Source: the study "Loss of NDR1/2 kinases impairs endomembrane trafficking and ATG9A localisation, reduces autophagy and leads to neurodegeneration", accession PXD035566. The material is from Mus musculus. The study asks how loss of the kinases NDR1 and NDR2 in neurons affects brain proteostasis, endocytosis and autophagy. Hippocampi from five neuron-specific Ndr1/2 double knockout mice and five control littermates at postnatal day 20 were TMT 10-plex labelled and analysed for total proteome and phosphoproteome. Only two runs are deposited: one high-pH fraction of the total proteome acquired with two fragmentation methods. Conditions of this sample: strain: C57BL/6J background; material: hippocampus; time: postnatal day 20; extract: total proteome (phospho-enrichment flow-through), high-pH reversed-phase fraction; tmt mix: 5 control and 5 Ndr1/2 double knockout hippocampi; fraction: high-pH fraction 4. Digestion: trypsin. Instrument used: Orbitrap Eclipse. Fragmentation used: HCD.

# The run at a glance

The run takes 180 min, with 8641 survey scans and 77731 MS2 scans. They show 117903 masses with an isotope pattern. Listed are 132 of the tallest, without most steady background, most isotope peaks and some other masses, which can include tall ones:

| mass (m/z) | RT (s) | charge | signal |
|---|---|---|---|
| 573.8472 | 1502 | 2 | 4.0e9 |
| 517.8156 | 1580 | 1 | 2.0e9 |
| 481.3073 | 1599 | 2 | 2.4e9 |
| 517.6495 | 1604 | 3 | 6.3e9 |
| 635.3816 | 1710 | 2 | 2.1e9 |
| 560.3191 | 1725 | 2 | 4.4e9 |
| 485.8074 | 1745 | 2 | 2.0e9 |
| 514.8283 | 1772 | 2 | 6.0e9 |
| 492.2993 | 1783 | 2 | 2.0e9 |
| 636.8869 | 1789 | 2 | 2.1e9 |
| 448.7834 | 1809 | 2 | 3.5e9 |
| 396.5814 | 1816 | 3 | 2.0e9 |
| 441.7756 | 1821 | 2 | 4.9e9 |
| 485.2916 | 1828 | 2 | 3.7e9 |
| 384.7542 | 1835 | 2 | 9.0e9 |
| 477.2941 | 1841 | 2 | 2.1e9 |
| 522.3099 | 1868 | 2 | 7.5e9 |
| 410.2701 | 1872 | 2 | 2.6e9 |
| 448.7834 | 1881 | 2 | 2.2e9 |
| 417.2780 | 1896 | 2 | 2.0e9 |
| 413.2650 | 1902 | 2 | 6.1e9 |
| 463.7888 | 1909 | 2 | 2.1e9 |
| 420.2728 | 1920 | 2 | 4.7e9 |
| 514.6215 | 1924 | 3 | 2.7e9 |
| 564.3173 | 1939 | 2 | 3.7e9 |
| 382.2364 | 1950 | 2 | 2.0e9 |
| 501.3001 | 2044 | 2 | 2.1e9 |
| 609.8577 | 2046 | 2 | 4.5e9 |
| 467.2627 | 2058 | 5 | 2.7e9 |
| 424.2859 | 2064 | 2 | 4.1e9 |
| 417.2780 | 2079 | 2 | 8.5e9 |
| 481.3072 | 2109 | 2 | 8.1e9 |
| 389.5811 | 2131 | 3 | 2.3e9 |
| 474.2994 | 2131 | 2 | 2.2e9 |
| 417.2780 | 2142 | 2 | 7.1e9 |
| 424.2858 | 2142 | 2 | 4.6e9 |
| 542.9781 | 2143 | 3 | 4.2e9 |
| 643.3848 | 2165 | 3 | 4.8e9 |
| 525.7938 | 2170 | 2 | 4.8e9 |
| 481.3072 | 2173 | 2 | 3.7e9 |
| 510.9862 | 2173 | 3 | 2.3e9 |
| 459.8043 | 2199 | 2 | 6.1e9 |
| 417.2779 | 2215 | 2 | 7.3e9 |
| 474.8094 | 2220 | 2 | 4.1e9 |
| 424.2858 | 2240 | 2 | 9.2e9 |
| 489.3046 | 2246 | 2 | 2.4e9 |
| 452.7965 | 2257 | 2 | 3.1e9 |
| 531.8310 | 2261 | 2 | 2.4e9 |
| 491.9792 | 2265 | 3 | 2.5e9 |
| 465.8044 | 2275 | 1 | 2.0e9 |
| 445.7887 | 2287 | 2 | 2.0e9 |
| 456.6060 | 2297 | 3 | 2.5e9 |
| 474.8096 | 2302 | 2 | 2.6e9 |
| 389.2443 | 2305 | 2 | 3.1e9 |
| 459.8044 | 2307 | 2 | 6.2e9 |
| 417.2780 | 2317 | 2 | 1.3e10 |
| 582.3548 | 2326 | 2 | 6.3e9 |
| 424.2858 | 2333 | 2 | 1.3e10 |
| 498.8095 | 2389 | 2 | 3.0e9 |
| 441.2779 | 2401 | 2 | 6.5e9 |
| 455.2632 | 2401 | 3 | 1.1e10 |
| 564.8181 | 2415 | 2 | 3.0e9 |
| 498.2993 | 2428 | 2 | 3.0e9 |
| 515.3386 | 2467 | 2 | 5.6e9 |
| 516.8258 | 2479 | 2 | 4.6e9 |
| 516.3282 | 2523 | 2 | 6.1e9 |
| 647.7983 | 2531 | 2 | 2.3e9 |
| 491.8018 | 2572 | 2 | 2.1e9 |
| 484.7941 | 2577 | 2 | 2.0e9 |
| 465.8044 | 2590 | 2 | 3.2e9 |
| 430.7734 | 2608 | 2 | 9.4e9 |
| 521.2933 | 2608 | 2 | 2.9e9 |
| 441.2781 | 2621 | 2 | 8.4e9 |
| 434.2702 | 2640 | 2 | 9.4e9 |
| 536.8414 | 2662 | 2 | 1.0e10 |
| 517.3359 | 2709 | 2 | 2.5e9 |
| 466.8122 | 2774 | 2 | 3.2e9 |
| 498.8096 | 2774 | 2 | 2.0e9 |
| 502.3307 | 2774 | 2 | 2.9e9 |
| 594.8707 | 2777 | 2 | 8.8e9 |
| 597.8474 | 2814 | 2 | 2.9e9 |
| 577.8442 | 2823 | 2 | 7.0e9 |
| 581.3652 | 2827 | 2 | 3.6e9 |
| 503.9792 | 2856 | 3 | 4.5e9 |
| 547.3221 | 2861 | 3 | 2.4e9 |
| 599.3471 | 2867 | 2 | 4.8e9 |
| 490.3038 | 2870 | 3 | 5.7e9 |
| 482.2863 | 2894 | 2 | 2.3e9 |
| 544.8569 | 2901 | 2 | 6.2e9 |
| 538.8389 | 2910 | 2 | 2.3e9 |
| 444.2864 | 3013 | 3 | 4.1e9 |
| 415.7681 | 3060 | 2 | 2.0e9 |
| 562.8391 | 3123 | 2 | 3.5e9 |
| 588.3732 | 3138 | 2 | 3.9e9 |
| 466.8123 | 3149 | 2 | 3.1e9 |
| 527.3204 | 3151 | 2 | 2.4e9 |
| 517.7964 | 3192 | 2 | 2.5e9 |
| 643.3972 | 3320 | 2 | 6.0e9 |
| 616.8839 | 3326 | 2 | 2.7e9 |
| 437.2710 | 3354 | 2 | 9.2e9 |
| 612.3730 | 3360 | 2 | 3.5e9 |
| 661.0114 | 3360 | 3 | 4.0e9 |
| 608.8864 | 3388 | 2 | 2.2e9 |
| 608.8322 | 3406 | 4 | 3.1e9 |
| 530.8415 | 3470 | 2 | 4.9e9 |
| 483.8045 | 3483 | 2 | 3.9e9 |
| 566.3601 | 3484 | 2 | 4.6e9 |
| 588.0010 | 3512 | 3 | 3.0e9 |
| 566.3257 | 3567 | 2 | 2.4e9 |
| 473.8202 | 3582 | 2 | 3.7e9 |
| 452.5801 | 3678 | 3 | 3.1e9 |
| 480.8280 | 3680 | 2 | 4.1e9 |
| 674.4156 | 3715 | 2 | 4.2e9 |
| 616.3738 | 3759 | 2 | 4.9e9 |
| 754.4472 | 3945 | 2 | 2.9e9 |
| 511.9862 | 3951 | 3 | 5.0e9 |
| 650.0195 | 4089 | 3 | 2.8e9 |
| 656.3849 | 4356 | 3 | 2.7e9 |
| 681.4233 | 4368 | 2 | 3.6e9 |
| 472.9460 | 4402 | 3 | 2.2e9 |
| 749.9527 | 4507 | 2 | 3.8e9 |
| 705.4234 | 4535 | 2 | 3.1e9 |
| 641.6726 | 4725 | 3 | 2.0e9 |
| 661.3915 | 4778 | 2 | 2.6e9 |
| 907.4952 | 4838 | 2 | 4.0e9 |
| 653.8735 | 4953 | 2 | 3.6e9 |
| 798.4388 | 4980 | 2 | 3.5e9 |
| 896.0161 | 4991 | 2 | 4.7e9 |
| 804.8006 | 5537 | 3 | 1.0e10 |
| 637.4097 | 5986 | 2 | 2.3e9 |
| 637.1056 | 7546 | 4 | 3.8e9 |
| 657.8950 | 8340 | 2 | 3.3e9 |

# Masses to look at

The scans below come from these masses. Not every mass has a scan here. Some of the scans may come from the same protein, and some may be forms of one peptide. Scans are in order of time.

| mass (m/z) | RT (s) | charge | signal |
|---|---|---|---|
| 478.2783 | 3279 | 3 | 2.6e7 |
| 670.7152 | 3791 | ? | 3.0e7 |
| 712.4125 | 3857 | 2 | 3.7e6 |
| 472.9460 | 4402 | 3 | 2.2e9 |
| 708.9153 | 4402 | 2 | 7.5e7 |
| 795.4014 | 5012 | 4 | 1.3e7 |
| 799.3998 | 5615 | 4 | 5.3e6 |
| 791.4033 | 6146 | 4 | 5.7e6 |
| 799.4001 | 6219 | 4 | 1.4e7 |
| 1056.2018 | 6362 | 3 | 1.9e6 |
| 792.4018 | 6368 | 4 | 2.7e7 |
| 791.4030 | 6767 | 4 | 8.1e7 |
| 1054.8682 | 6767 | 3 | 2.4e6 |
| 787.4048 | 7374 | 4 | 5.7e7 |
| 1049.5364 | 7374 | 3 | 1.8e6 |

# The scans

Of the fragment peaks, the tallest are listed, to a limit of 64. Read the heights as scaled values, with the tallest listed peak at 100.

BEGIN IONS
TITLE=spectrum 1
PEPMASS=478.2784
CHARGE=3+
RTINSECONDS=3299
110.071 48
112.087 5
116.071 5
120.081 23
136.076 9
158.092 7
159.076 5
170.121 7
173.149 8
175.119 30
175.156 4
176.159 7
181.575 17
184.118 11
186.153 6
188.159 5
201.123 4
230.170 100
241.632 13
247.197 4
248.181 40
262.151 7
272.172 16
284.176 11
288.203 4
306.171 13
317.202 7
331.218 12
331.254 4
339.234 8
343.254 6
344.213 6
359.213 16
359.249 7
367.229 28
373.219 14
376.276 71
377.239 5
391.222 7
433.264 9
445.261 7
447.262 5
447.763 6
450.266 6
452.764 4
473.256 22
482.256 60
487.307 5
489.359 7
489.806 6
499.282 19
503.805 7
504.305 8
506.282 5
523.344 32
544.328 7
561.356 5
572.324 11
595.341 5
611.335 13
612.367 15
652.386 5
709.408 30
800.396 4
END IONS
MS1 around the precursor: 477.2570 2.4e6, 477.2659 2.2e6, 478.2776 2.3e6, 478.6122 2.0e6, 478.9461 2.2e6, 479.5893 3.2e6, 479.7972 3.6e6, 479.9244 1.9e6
Peptide call: no confident match

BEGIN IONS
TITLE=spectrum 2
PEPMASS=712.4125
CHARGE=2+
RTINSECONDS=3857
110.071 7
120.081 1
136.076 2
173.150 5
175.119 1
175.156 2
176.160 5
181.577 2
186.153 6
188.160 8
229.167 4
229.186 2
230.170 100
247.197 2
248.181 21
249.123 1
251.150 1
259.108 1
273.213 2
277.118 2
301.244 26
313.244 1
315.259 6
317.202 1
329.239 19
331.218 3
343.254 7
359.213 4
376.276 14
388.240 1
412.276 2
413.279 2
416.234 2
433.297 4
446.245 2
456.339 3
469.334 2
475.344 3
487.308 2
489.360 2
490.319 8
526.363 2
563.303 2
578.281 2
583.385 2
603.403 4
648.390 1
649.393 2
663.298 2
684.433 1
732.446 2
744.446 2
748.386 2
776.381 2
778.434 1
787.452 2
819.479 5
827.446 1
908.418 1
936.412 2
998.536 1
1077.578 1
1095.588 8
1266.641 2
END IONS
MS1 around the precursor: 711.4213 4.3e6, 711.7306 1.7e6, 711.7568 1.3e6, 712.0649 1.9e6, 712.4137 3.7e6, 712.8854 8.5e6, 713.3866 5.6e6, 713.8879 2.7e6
Peptide call: [TMT6plex]-VP[Oxidation]YSELGGK[TMT6plex]
Match confidence: 0.50
From: Synaptotagmin-1 (Syt1, P46096), if the peptide is right
Assigned peaks: 136.076 is Imm-Y | 230.170 is intact tag | 301.244 is a1 | 329.239 is b1 | 376.276 is y1 | 433.297 is y2 | 490.319 is y3 | 603.403 is y4 | 663.298 is int. P[Oxidation]YSELG | 732.446 is y5 | 819.479 is y6 | 1077.578 is y8-H2O | 1095.588 is y8

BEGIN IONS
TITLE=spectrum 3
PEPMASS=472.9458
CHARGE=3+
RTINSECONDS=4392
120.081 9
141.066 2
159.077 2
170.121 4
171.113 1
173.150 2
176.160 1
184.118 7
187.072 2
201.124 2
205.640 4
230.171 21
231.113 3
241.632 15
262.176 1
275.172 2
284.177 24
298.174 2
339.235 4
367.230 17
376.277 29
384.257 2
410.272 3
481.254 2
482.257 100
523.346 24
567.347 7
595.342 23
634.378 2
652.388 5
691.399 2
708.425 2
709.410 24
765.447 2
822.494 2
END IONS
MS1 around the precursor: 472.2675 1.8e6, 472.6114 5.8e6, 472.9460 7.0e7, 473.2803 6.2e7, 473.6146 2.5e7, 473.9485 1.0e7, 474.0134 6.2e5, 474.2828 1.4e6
Peptide call: [TMT6plex]-HDIIGEFK[TMT6plex]
Match confidence: 0.99
From: Synaptotagmin-1 (Syt1, P46096)
Assigned peaks: 120.081 is Imm-F | 159.077 is int. GE-CO | 171.113 is int. IG | 184.118 is b1(2+) | 187.072 is int. GE | 230.171 is intact tag | 241.632 is b2(2+) | 262.176 is y2(2+) | 298.174 is b3(2+) | 339.235 is a1 | 367.230 is b1 | 376.277 is y1 | 482.257 is b2 | 523.346 is y2 | 567.347 is a3 | 595.342 is b3 | 634.378 is y3-H2O | 652.388 is y3 | 691.399 is y4-H2O | 708.425 is b4 | 709.410 is y4 | 765.447 is b5 | 822.494 is y5

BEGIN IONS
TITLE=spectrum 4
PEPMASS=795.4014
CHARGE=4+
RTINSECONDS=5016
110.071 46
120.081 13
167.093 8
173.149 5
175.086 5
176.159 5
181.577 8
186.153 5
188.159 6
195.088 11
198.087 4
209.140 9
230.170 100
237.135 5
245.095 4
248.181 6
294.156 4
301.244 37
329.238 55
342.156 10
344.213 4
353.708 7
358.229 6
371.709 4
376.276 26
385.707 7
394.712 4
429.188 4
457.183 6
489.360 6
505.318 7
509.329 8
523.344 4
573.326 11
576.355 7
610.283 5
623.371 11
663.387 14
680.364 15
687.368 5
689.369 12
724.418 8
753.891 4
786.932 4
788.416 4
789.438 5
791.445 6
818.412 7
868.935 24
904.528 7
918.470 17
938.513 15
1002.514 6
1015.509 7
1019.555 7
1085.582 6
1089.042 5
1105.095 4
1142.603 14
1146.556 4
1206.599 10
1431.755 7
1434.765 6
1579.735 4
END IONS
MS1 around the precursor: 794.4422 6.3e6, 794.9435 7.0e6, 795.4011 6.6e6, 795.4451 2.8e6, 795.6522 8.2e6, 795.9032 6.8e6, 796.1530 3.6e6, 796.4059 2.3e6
Peptide call: [TMT6plex]-VPM[Oxidation]NTVDFGHVTEEW[Oxidation]RDLQSAEK[TMT6plex]
Match confidence: 0.70
From: Synaptotagmin-1 (Syt1, P46096), if the peptide is right
Assigned peaks: 110.071 is Imm-H | 120.081 is Imm-F | 167.093 is int. GH-CO | 195.088 is int. GH | 209.140 is int. HV-CO | 230.170 is intact tag | 237.135 is int. HV | 245.095 is int. PM[Oxidation] | 294.156 is int. GHV | 301.244 is a1 | 329.238 is b1 | 342.156 is int. FGH | 376.276 is y1 | 457.183 is int. DFGH | 505.318 is y2 | 509.329 is b3-CH4SO | 573.326 is b3 | 576.355 is y3 | 623.371 is b4-CH4SO | 663.387 is y4 | 680.364 is y9-H2O(2+) | 687.368 is b4 | 689.369 is y9(2+) | 724.418 is b5-CH4SO | 753.891 is y10(2+) | 788.416 is b5 | 791.445 is y5 | 818.412 is y11(2+) | 868.935 is y12(2+) | 904.528 is y6 | 918.470 is y13(2+) | 938.513 is b7-CH4SO | 1002.514 is b7 | 1015.509 is y15(2+) | 1019.555 is y7 | 1085.582 is b8-CH4SO | 1089.042 is y16(2+) | 1142.603 is b9-CH4SO | 1146.556 is y17(2+) | 1206.599 is b9

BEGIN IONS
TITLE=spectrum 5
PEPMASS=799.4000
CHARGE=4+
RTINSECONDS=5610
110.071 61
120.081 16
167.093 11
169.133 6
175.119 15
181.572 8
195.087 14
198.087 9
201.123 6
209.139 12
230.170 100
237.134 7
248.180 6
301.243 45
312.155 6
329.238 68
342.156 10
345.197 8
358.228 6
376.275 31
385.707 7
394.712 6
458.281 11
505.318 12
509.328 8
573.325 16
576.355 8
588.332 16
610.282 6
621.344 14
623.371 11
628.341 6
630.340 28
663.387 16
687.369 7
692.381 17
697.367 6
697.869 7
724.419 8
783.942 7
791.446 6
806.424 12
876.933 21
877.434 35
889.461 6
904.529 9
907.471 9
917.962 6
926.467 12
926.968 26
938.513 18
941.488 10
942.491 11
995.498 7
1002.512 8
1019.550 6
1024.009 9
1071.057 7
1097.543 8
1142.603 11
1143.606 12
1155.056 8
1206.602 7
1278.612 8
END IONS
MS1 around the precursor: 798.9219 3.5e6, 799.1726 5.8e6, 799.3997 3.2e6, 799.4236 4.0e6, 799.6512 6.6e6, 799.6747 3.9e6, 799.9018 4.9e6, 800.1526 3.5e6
Peptide call: [TMT6plex]-VPM[Oxidation]NTVDFGHVTEEW[Dioxidation]RDLQSAEK[TMT6plex]
Match confidence: 0.80
Other contenders: [TMT6plex]-VP[Oxidation]MNTVDFGHVTEEW[Dioxidation]RDLQSAEK[TMT6plex] - 0.05
The doubt is over which residue is modified.
From: Synaptotagmin-1 (Syt1, P46096)
Assigned peaks, taking the likeliest candidate: 110.071 is Imm-H | 120.081 is Imm-F | 167.093 is int. GH-CO | 195.087 is int. GH | 201.123 is int. TV | 209.139 is int. HV-CO | 230.170 is intact tag | 237.134 is int. HV | 301.243 is a1 | 329.238 is b1 | 342.156 is int. FGH | 376.275 is y1 | 505.318 is y2 | 509.328 is b3-CH4SO | 573.325 is b3 | 576.355 is y3 | 588.332 is y8(2+) | 623.371 is b4-CH4SO | 663.387 is y4 | 687.369 is b4 | 697.367 is y9(2+) | 697.869 is y9(2+) 13C | 724.419 is b5-CH4SO | 791.446 is y5 | 876.933 is y12(2+) | 877.434 is y12(2+) 13C | 904.529 is y6 | 917.962 is y13-NH3(2+) | 926.467 is y13(2+) | 938.513 is b7-CH4SO | 1002.512 is b7 | 1019.550 is y7 | 1142.603 is b9-CH4SO | 1143.606 is b9-CH4SO 13C | 1206.602 is b9

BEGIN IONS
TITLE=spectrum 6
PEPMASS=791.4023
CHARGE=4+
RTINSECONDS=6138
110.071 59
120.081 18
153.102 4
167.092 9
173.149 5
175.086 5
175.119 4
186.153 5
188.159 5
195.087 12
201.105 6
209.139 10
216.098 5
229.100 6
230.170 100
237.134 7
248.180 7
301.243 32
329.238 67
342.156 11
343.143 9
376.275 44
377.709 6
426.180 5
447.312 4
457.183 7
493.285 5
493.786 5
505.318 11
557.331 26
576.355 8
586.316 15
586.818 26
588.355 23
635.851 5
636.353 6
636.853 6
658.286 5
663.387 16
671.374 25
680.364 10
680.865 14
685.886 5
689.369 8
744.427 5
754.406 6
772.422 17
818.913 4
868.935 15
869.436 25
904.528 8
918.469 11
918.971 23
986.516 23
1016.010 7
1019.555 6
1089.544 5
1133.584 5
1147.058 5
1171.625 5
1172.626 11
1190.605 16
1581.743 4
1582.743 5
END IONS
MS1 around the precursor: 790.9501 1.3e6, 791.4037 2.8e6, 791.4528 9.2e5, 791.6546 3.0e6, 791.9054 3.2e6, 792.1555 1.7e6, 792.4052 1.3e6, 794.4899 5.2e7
Peptide call: [TMT6plex]-VPMNTVDFGHVTEEW[Oxidation]RDLQSAEK[TMT6plex]
Match confidence: 0.70
From: Synaptotagmin-1 (Syt1, P46096), if the peptide is right
Assigned peaks: 110.071 is Imm-H | 120.081 is Imm-F | 167.092 is int. GH-CO | 195.087 is int. GH | 201.105 is int. PM-CO | 209.139 is int. HV-CO | 216.098 is int. NT | 229.100 is int. PM | 230.170 is intact tag | 237.134 is int. HV | 301.243 is a1 | 329.238 is b1 | 342.156 is int. FGH | 343.143 is int. PMN | 376.275 is y1 | 457.183 is int. DFGH | 505.318 is y2 | 557.331 is b3 | 576.355 is y3 | 658.286 is int. PMNTVD | 663.387 is y4 | 671.374 is b4 | 680.364 is y9-H2O(2+) | 680.865 is y9-H2O(2+) 13C | 689.369 is y9(2+) | 744.427 is a5 | 754.406 is b5-H2O | 772.422 is b5 | 868.935 is y12(2+) | 869.436 is y12(2+) 13C | 904.528 is y6 | 918.469 is y13(2+) | 918.971 is y13(2+) 13C | 986.516 is b7 | 1019.555 is y7 | 1133.584 is b8 | 1190.605 is b9

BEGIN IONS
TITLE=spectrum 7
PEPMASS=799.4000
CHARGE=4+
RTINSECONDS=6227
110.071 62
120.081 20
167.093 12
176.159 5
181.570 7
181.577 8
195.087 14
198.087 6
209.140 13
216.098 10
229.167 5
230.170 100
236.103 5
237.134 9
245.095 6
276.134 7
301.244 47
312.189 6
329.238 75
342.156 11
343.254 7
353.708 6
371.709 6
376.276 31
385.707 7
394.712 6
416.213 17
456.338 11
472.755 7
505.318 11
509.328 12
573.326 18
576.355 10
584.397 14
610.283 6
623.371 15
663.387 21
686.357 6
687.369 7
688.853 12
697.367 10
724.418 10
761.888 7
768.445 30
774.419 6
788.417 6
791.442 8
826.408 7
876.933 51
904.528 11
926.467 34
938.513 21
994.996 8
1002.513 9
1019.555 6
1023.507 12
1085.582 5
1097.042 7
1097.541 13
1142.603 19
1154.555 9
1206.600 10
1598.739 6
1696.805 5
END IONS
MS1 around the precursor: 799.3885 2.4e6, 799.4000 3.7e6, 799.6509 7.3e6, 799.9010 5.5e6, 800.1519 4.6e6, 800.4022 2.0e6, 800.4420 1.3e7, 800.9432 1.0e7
Peptide call: [TMT6plex]-VPM[Oxidation]NTVDFGHVTEEW[Dioxidation]RDLQSAEK[TMT6plex]
Match confidence: 0.80
Other contenders: [TMT6plex]-VP[Oxidation]MNTVDFGHVTEEW[Dioxidation]RDLQSAEK[TMT6plex] - 0.05
The doubt is over which residue is modified.
From: Synaptotagmin-1 (Syt1, P46096)
Assigned peaks, taking the likeliest candidate: 110.071 is Imm-H | 120.081 is Imm-F | 167.093 is int. GH-CO | 195.087 is int. GH | 198.087 is int. NT-H2O | 209.140 is int. HV-CO | 216.098 is int. NT | 230.170 is intact tag | 237.134 is int. HV | 245.095 is int. PM[Oxidation] | 301.244 is a1 | 329.238 is b1 | 342.156 is int. FGH | 376.276 is y1 | 505.318 is y2 | 509.328 is b3-CH4SO | 573.326 is b3 | 576.355 is y3 | 623.371 is b4-CH4SO | 663.387 is y4 | 687.369 is b4 | 688.853 is y9-NH3(2+) | 697.367 is y9(2+) | 724.418 is b5-CH4SO | 761.888 is y10(2+) | 774.419 is y5-NH3 | 788.417 is b5 | 791.442 is y5 | 826.408 is y11(2+) | 876.933 is y12(2+) | 904.528 is y6 | 926.467 is y13(2+) | 938.513 is b7-CH4SO | 994.996 is y14(2+) | 1002.513 is b7 | 1019.555 is y7 | 1023.507 is y15(2+) | 1085.582 is b8-CH4SO | 1097.042 is y16(2+) | 1097.541 is y16(2+) 13C | 1142.603 is b9-CH4SO | 1154.555 is y17(2+) | 1206.600 is b9

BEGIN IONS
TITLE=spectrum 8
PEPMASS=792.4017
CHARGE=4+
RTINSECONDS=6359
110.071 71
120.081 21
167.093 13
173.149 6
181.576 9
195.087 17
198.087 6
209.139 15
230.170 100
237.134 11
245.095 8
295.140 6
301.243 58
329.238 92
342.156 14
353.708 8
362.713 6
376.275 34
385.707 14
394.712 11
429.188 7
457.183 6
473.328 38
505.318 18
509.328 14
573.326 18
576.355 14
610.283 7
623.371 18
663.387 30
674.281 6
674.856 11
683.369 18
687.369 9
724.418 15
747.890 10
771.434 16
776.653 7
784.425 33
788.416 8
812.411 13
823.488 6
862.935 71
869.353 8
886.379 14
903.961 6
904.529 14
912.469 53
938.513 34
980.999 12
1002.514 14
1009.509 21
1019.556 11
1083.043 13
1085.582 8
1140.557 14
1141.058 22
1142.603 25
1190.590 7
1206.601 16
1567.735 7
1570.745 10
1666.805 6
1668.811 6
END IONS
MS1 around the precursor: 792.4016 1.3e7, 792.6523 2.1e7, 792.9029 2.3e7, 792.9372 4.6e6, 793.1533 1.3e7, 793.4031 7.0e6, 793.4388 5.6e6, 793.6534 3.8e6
Peptide call: [TMT6plex]-VPM[Oxidation]NTVDFGHVTEEW[Trp->Kynurenin]RDLQSAEK[TMT6plex]
Match confidence: 0.85
From: Synaptotagmin-1 (Syt1, P46096)
Assigned peaks: 110.071 is Imm-H | 120.081 is Imm-F | 167.093 is int. GH-CO | 195.087 is int. GH | 209.139 is int. HV-CO | 230.170 is intact tag | 237.134 is int. HV | 245.095 is int. PM[Oxidation] | 301.243 is a1 | 329.238 is b1 | 342.156 is int. FGH | 376.275 is y1 | 457.183 is int. DFGH | 505.318 is y2 | 509.328 is b3-CH4SO | 573.326 is b3 | 576.355 is y3 | 623.371 is b4-CH4SO | 663.387 is y4 | 674.281 is int. PM[Oxidation]NTVD | 674.856 is y9-NH3(2+) | 683.369 is y9(2+) | 687.369 is b4 | 724.418 is b5-CH4SO | 747.890 is y10(2+) | 788.416 is b5 | 812.411 is y11(2+) | 823.488 is b6-CH4SO | 862.935 is y12(2+) | 903.961 is y13-NH3(2+) | 904.529 is y6 | 912.469 is y13(2+) | 938.513 is b7-CH4SO | 980.999 is y14(2+) | 1002.514 is b7 | 1009.509 is y15(2+) | 1019.556 is y7 | 1083.043 is y16(2+) | 1085.582 is b8-CH4SO | 1140.557 is y17(2+) | 1141.058 is y17(2+) 13C | 1142.603 is b9-CH4SO | 1206.601 is b9

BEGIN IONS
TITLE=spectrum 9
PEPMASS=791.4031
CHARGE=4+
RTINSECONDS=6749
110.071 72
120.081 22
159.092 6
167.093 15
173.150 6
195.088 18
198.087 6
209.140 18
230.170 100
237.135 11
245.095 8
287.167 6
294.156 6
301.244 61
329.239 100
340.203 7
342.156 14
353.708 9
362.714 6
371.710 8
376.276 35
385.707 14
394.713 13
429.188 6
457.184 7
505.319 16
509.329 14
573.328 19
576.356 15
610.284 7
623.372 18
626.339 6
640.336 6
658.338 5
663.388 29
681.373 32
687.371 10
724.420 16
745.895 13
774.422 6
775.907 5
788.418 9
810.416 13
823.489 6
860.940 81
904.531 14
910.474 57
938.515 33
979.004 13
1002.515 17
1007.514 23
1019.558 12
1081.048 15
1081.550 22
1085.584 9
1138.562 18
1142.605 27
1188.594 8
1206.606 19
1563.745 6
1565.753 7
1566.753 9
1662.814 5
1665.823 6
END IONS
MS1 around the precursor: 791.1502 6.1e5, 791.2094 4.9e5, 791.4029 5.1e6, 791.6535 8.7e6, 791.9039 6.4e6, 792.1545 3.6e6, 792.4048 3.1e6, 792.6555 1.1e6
Against scan 8, this peptide measures about 3.99 Da lighter. Recurring here: scan 8's b7, b9, y1, y2, y3, y4, y6 and y7. Shifted by that mass, divided by the ion's charge: that scan's y9(2+) to 681.373, y10(2+) to 745.895, y11(2+) to 810.416, y12(2+) to 860.940, y13(2+) to 910.474.
Peptide call: [TMT6plex]-VPM[Oxidation]NTVDFGHVTEEWRDLQSAEK[TMT6plex]
Match confidence: 0.99
From: Synaptotagmin-1 (Syt1, P46096)
Assigned peaks: 110.071 is Imm-H | 120.081 is Imm-F | 159.092 is Imm-W | 167.093 is int. GH-CO | 195.088 is int. GH | 209.140 is int. HV-CO | 230.170 is intact tag | 237.135 is int. HV | 245.095 is int. PM[Oxidation] | 294.156 is int. GHV | 301.244 is a1 | 329.239 is b1 | 342.156 is int. FGH | 376.276 is y1 | 457.184 is int. DFGH | 505.319 is y2 | 509.329 is b3-CH4SO | 573.328 is b3 | 576.356 is y3 | 623.372 is b4-CH4SO | 663.388 is y4 | 681.373 is y9(2+) | 687.371 is b4 | 724.420 is b5-CH4SO | 745.895 is y10(2+) | 774.422 is y5-NH3 | 788.418 is b5 | 810.416 is y11(2+) | 823.489 is b6-CH4SO | 860.940 is y12(2+) | 904.531 is y6 | 910.474 is y13(2+) | 938.515 is b7-CH4SO | 979.004 is y14(2+) | 1002.515 is b7 | 1007.514 is y15(2+) | 1019.558 is y7 | 1081.048 is y16(2+) | 1081.550 is y16(2+) 13C | 1085.584 is b8-CH4SO | 1138.562 is y17(2+) | 1142.605 is b9-CH4SO | 1188.594 is b9-H2O | 1206.606 is b9

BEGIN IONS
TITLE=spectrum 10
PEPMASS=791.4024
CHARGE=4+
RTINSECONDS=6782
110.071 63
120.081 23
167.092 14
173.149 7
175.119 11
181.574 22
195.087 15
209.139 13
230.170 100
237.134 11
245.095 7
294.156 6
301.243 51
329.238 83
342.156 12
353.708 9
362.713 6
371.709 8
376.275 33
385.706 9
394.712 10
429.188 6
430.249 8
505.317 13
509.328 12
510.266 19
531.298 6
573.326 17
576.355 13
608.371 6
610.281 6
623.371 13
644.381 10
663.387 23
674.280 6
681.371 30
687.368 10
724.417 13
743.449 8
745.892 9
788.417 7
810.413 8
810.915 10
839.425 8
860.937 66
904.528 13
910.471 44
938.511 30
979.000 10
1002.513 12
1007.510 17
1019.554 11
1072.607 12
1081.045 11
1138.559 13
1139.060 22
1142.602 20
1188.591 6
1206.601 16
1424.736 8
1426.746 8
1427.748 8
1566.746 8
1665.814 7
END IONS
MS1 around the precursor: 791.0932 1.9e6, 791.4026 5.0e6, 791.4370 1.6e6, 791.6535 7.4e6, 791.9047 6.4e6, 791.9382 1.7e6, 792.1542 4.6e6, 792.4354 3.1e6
The same precursor as scan 9. Shared peaks include scan 9's y10(2+), y11(2+), y12(2+), y13(2+), y14(2+), y15(2+), y16(2+) and y17(2+).
Peptide call: [TMT6plex]-VPM[Oxidation]NTVDFGHVTEEWRDLQSAEK[TMT6plex]
Match confidence: 0.99
From: Synaptotagmin-1 (Syt1, P46096)
Assigned peaks: 110.071 is Imm-H | 120.081 is Imm-F | 167.092 is int. GH-CO | 195.087 is int. GH | 209.139 is int. HV-CO | 230.170 is intact tag | 237.134 is int. HV | 245.095 is int. PM[Oxidation] | 294.156 is int. GHV | 301.243 is a1 | 329.238 is b1 | 342.156 is int. FGH | 376.275 is y1 | 505.317 is y2 | 509.328 is b3-CH4SO | 573.326 is b3 | 576.355 is y3 | 623.371 is b4-CH4SO | 663.387 is y4 | 674.280 is int. PM[Oxidation]NTVD | 681.371 is y9(2+) | 687.368 is b4 | 724.417 is b5-CH4SO | 745.892 is y10(2+) | 788.417 is b5 | 810.413 is y11(2+) | 810.915 is y11(2+) 13C | 860.937 is y12(2+) | 904.528 is y6 | 910.471 is y13(2+) | 938.511 is b7-CH4SO | 979.000 is y14(2+) | 1002.513 is b7 | 1007.510 is y15(2+) | 1019.554 is y7 | 1081.045 is y16(2+) | 1138.559 is y17(2+) | 1139.060 is y17(2+) 13C | 1142.602 is b9-CH4SO | 1188.591 is b9-H2O | 1206.601 is b9

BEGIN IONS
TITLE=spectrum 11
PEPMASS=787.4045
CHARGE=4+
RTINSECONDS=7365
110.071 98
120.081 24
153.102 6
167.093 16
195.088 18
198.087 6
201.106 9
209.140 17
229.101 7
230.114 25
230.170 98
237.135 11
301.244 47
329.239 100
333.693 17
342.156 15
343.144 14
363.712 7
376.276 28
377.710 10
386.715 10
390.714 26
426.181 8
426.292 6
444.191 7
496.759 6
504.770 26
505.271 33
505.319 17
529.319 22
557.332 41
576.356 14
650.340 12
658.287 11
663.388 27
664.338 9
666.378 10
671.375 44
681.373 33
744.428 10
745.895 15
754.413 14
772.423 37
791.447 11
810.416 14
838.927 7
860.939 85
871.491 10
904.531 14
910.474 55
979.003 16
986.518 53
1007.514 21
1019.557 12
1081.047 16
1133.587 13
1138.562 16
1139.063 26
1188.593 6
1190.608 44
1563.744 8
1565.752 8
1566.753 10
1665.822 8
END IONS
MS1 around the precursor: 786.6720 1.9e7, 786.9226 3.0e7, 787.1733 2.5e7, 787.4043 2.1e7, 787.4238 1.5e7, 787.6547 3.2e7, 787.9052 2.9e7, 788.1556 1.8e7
Against scan 10, this peptide measures about 15.99 Da lighter. Shared peaks include scan 10's y10(2+), y11(2+), y12(2+), y13(2+), y14(2+), y15(2+), y16(2+) and y17(2+). Shifted by that mass: scan 10's b3 to 557.332, b4 to 671.375, b5 to 772.423, b7 to 986.518, b9 to 1190.608.
Peptide call: [TMT6plex]-VPMNTVDFGHVTEEWRDLQSAEK[TMT6plex]
Match confidence: 0.99
From: Synaptotagmin-1 (Syt1, P46096)
Assigned peaks: 110.071 is Imm-H | 120.081 is Imm-F | 167.093 is int. GH-CO | 195.088 is int. GH | 201.106 is int. PM-CO | 209.140 is int. HV-CO | 229.101 is int. PM | 230.170 is intact tag | 237.135 is int. HV | 301.244 is a1 | 329.239 is b1 | 342.156 is int. FGH | 343.144 is int. PMN | 376.276 is y1 | 426.292 is b2 | 444.191 is int. PMNT | 505.319 is y2 | 557.332 is b3 | 576.356 is y3 | 658.287 is int. PMNTVD | 663.388 is y4 | 664.338 is b10(2+) | 671.375 is b4 | 681.373 is y9(2+) | 744.428 is a5 | 745.895 is y10(2+) | 754.413 is b5-H2O | 772.423 is b5 | 791.447 is y5 | 810.416 is y11(2+) | 860.939 is y12(2+) | 871.491 is b6 | 904.531 is y6 | 910.474 is y13(2+) | 979.003 is y14(2+) | 986.518 is b7 | 1007.514 is y15(2+) | 1019.557 is y7 | 1081.047 is y16(2+) | 1133.587 is b8 | 1138.562 is y17(2+) | 1139.063 is y17(2+) 13C | 1190.608 is b9

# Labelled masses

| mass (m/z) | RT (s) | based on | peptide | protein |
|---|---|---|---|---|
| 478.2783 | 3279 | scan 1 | unknown | - |
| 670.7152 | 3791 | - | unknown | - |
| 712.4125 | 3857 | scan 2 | [TMT6plex]-VP[Oxidation]YSELGGK[TMT6plex] (uncertain) | Syt1, if the peptide is right |
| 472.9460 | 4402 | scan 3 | [TMT6plex]-HDIIGEFK[TMT6plex] | Syt1 |
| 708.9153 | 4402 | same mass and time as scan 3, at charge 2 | [TMT6plex]-HDIIGEFK[TMT6plex] | Syt1 |
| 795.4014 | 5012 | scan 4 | [TMT6plex]-VPM[Oxidation]NTVDFGHVTEEW[Oxidation]RDLQSAEK[TMT6plex] (uncertain) | Syt1, if the peptide is right |
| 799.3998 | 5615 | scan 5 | [TMT6plex]-VPM[Oxidation]NTVDFGHVTEEW[Dioxidation]RDLQSAEK[TMT6plex] (site uncertain) | Syt1 |
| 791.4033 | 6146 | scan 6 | [TMT6plex]-VPMNTVDFGHVTEEW[Oxidation]RDLQSAEK[TMT6plex] (uncertain) | Syt1, if the peptide is right |
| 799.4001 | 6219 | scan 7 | [TMT6plex]-VPM[Oxidation]NTVDFGHVTEEW[Dioxidation]RDLQSAEK[TMT6plex] (site uncertain) | Syt1 |
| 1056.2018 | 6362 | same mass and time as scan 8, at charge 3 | [TMT6plex]-VPM[Oxidation]NTVDFGHVTEEW[Trp->Kynurenin]RDLQSAEK[TMT6plex] | Syt1 |
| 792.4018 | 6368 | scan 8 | [TMT6plex]-VPM[Oxidation]NTVDFGHVTEEW[Trp->Kynurenin]RDLQSAEK[TMT6plex] | Syt1 |
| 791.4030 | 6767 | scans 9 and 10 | [TMT6plex]-VPM[Oxidation]NTVDFGHVTEEWRDLQSAEK[TMT6plex] | Syt1 |
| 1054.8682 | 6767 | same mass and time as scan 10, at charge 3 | [TMT6plex]-VPM[Oxidation]NTVDFGHVTEEWRDLQSAEK[TMT6plex] | Syt1 |
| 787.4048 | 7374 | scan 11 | [TMT6plex]-VPMNTVDFGHVTEEWRDLQSAEK[TMT6plex] | Syt1 |
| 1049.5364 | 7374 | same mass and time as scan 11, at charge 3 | [TMT6plex]-VPMNTVDFGHVTEEWRDLQSAEK[TMT6plex] | Syt1 |

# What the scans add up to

- Scans 3, 5, 7, 8, 9, 10 and 11: 2 peptides of Synaptotagmin-1 (Syt1, P46096). These scans cover residues 237-267 of its 421 residues. Scans 2, 4 and 6 may belong here too.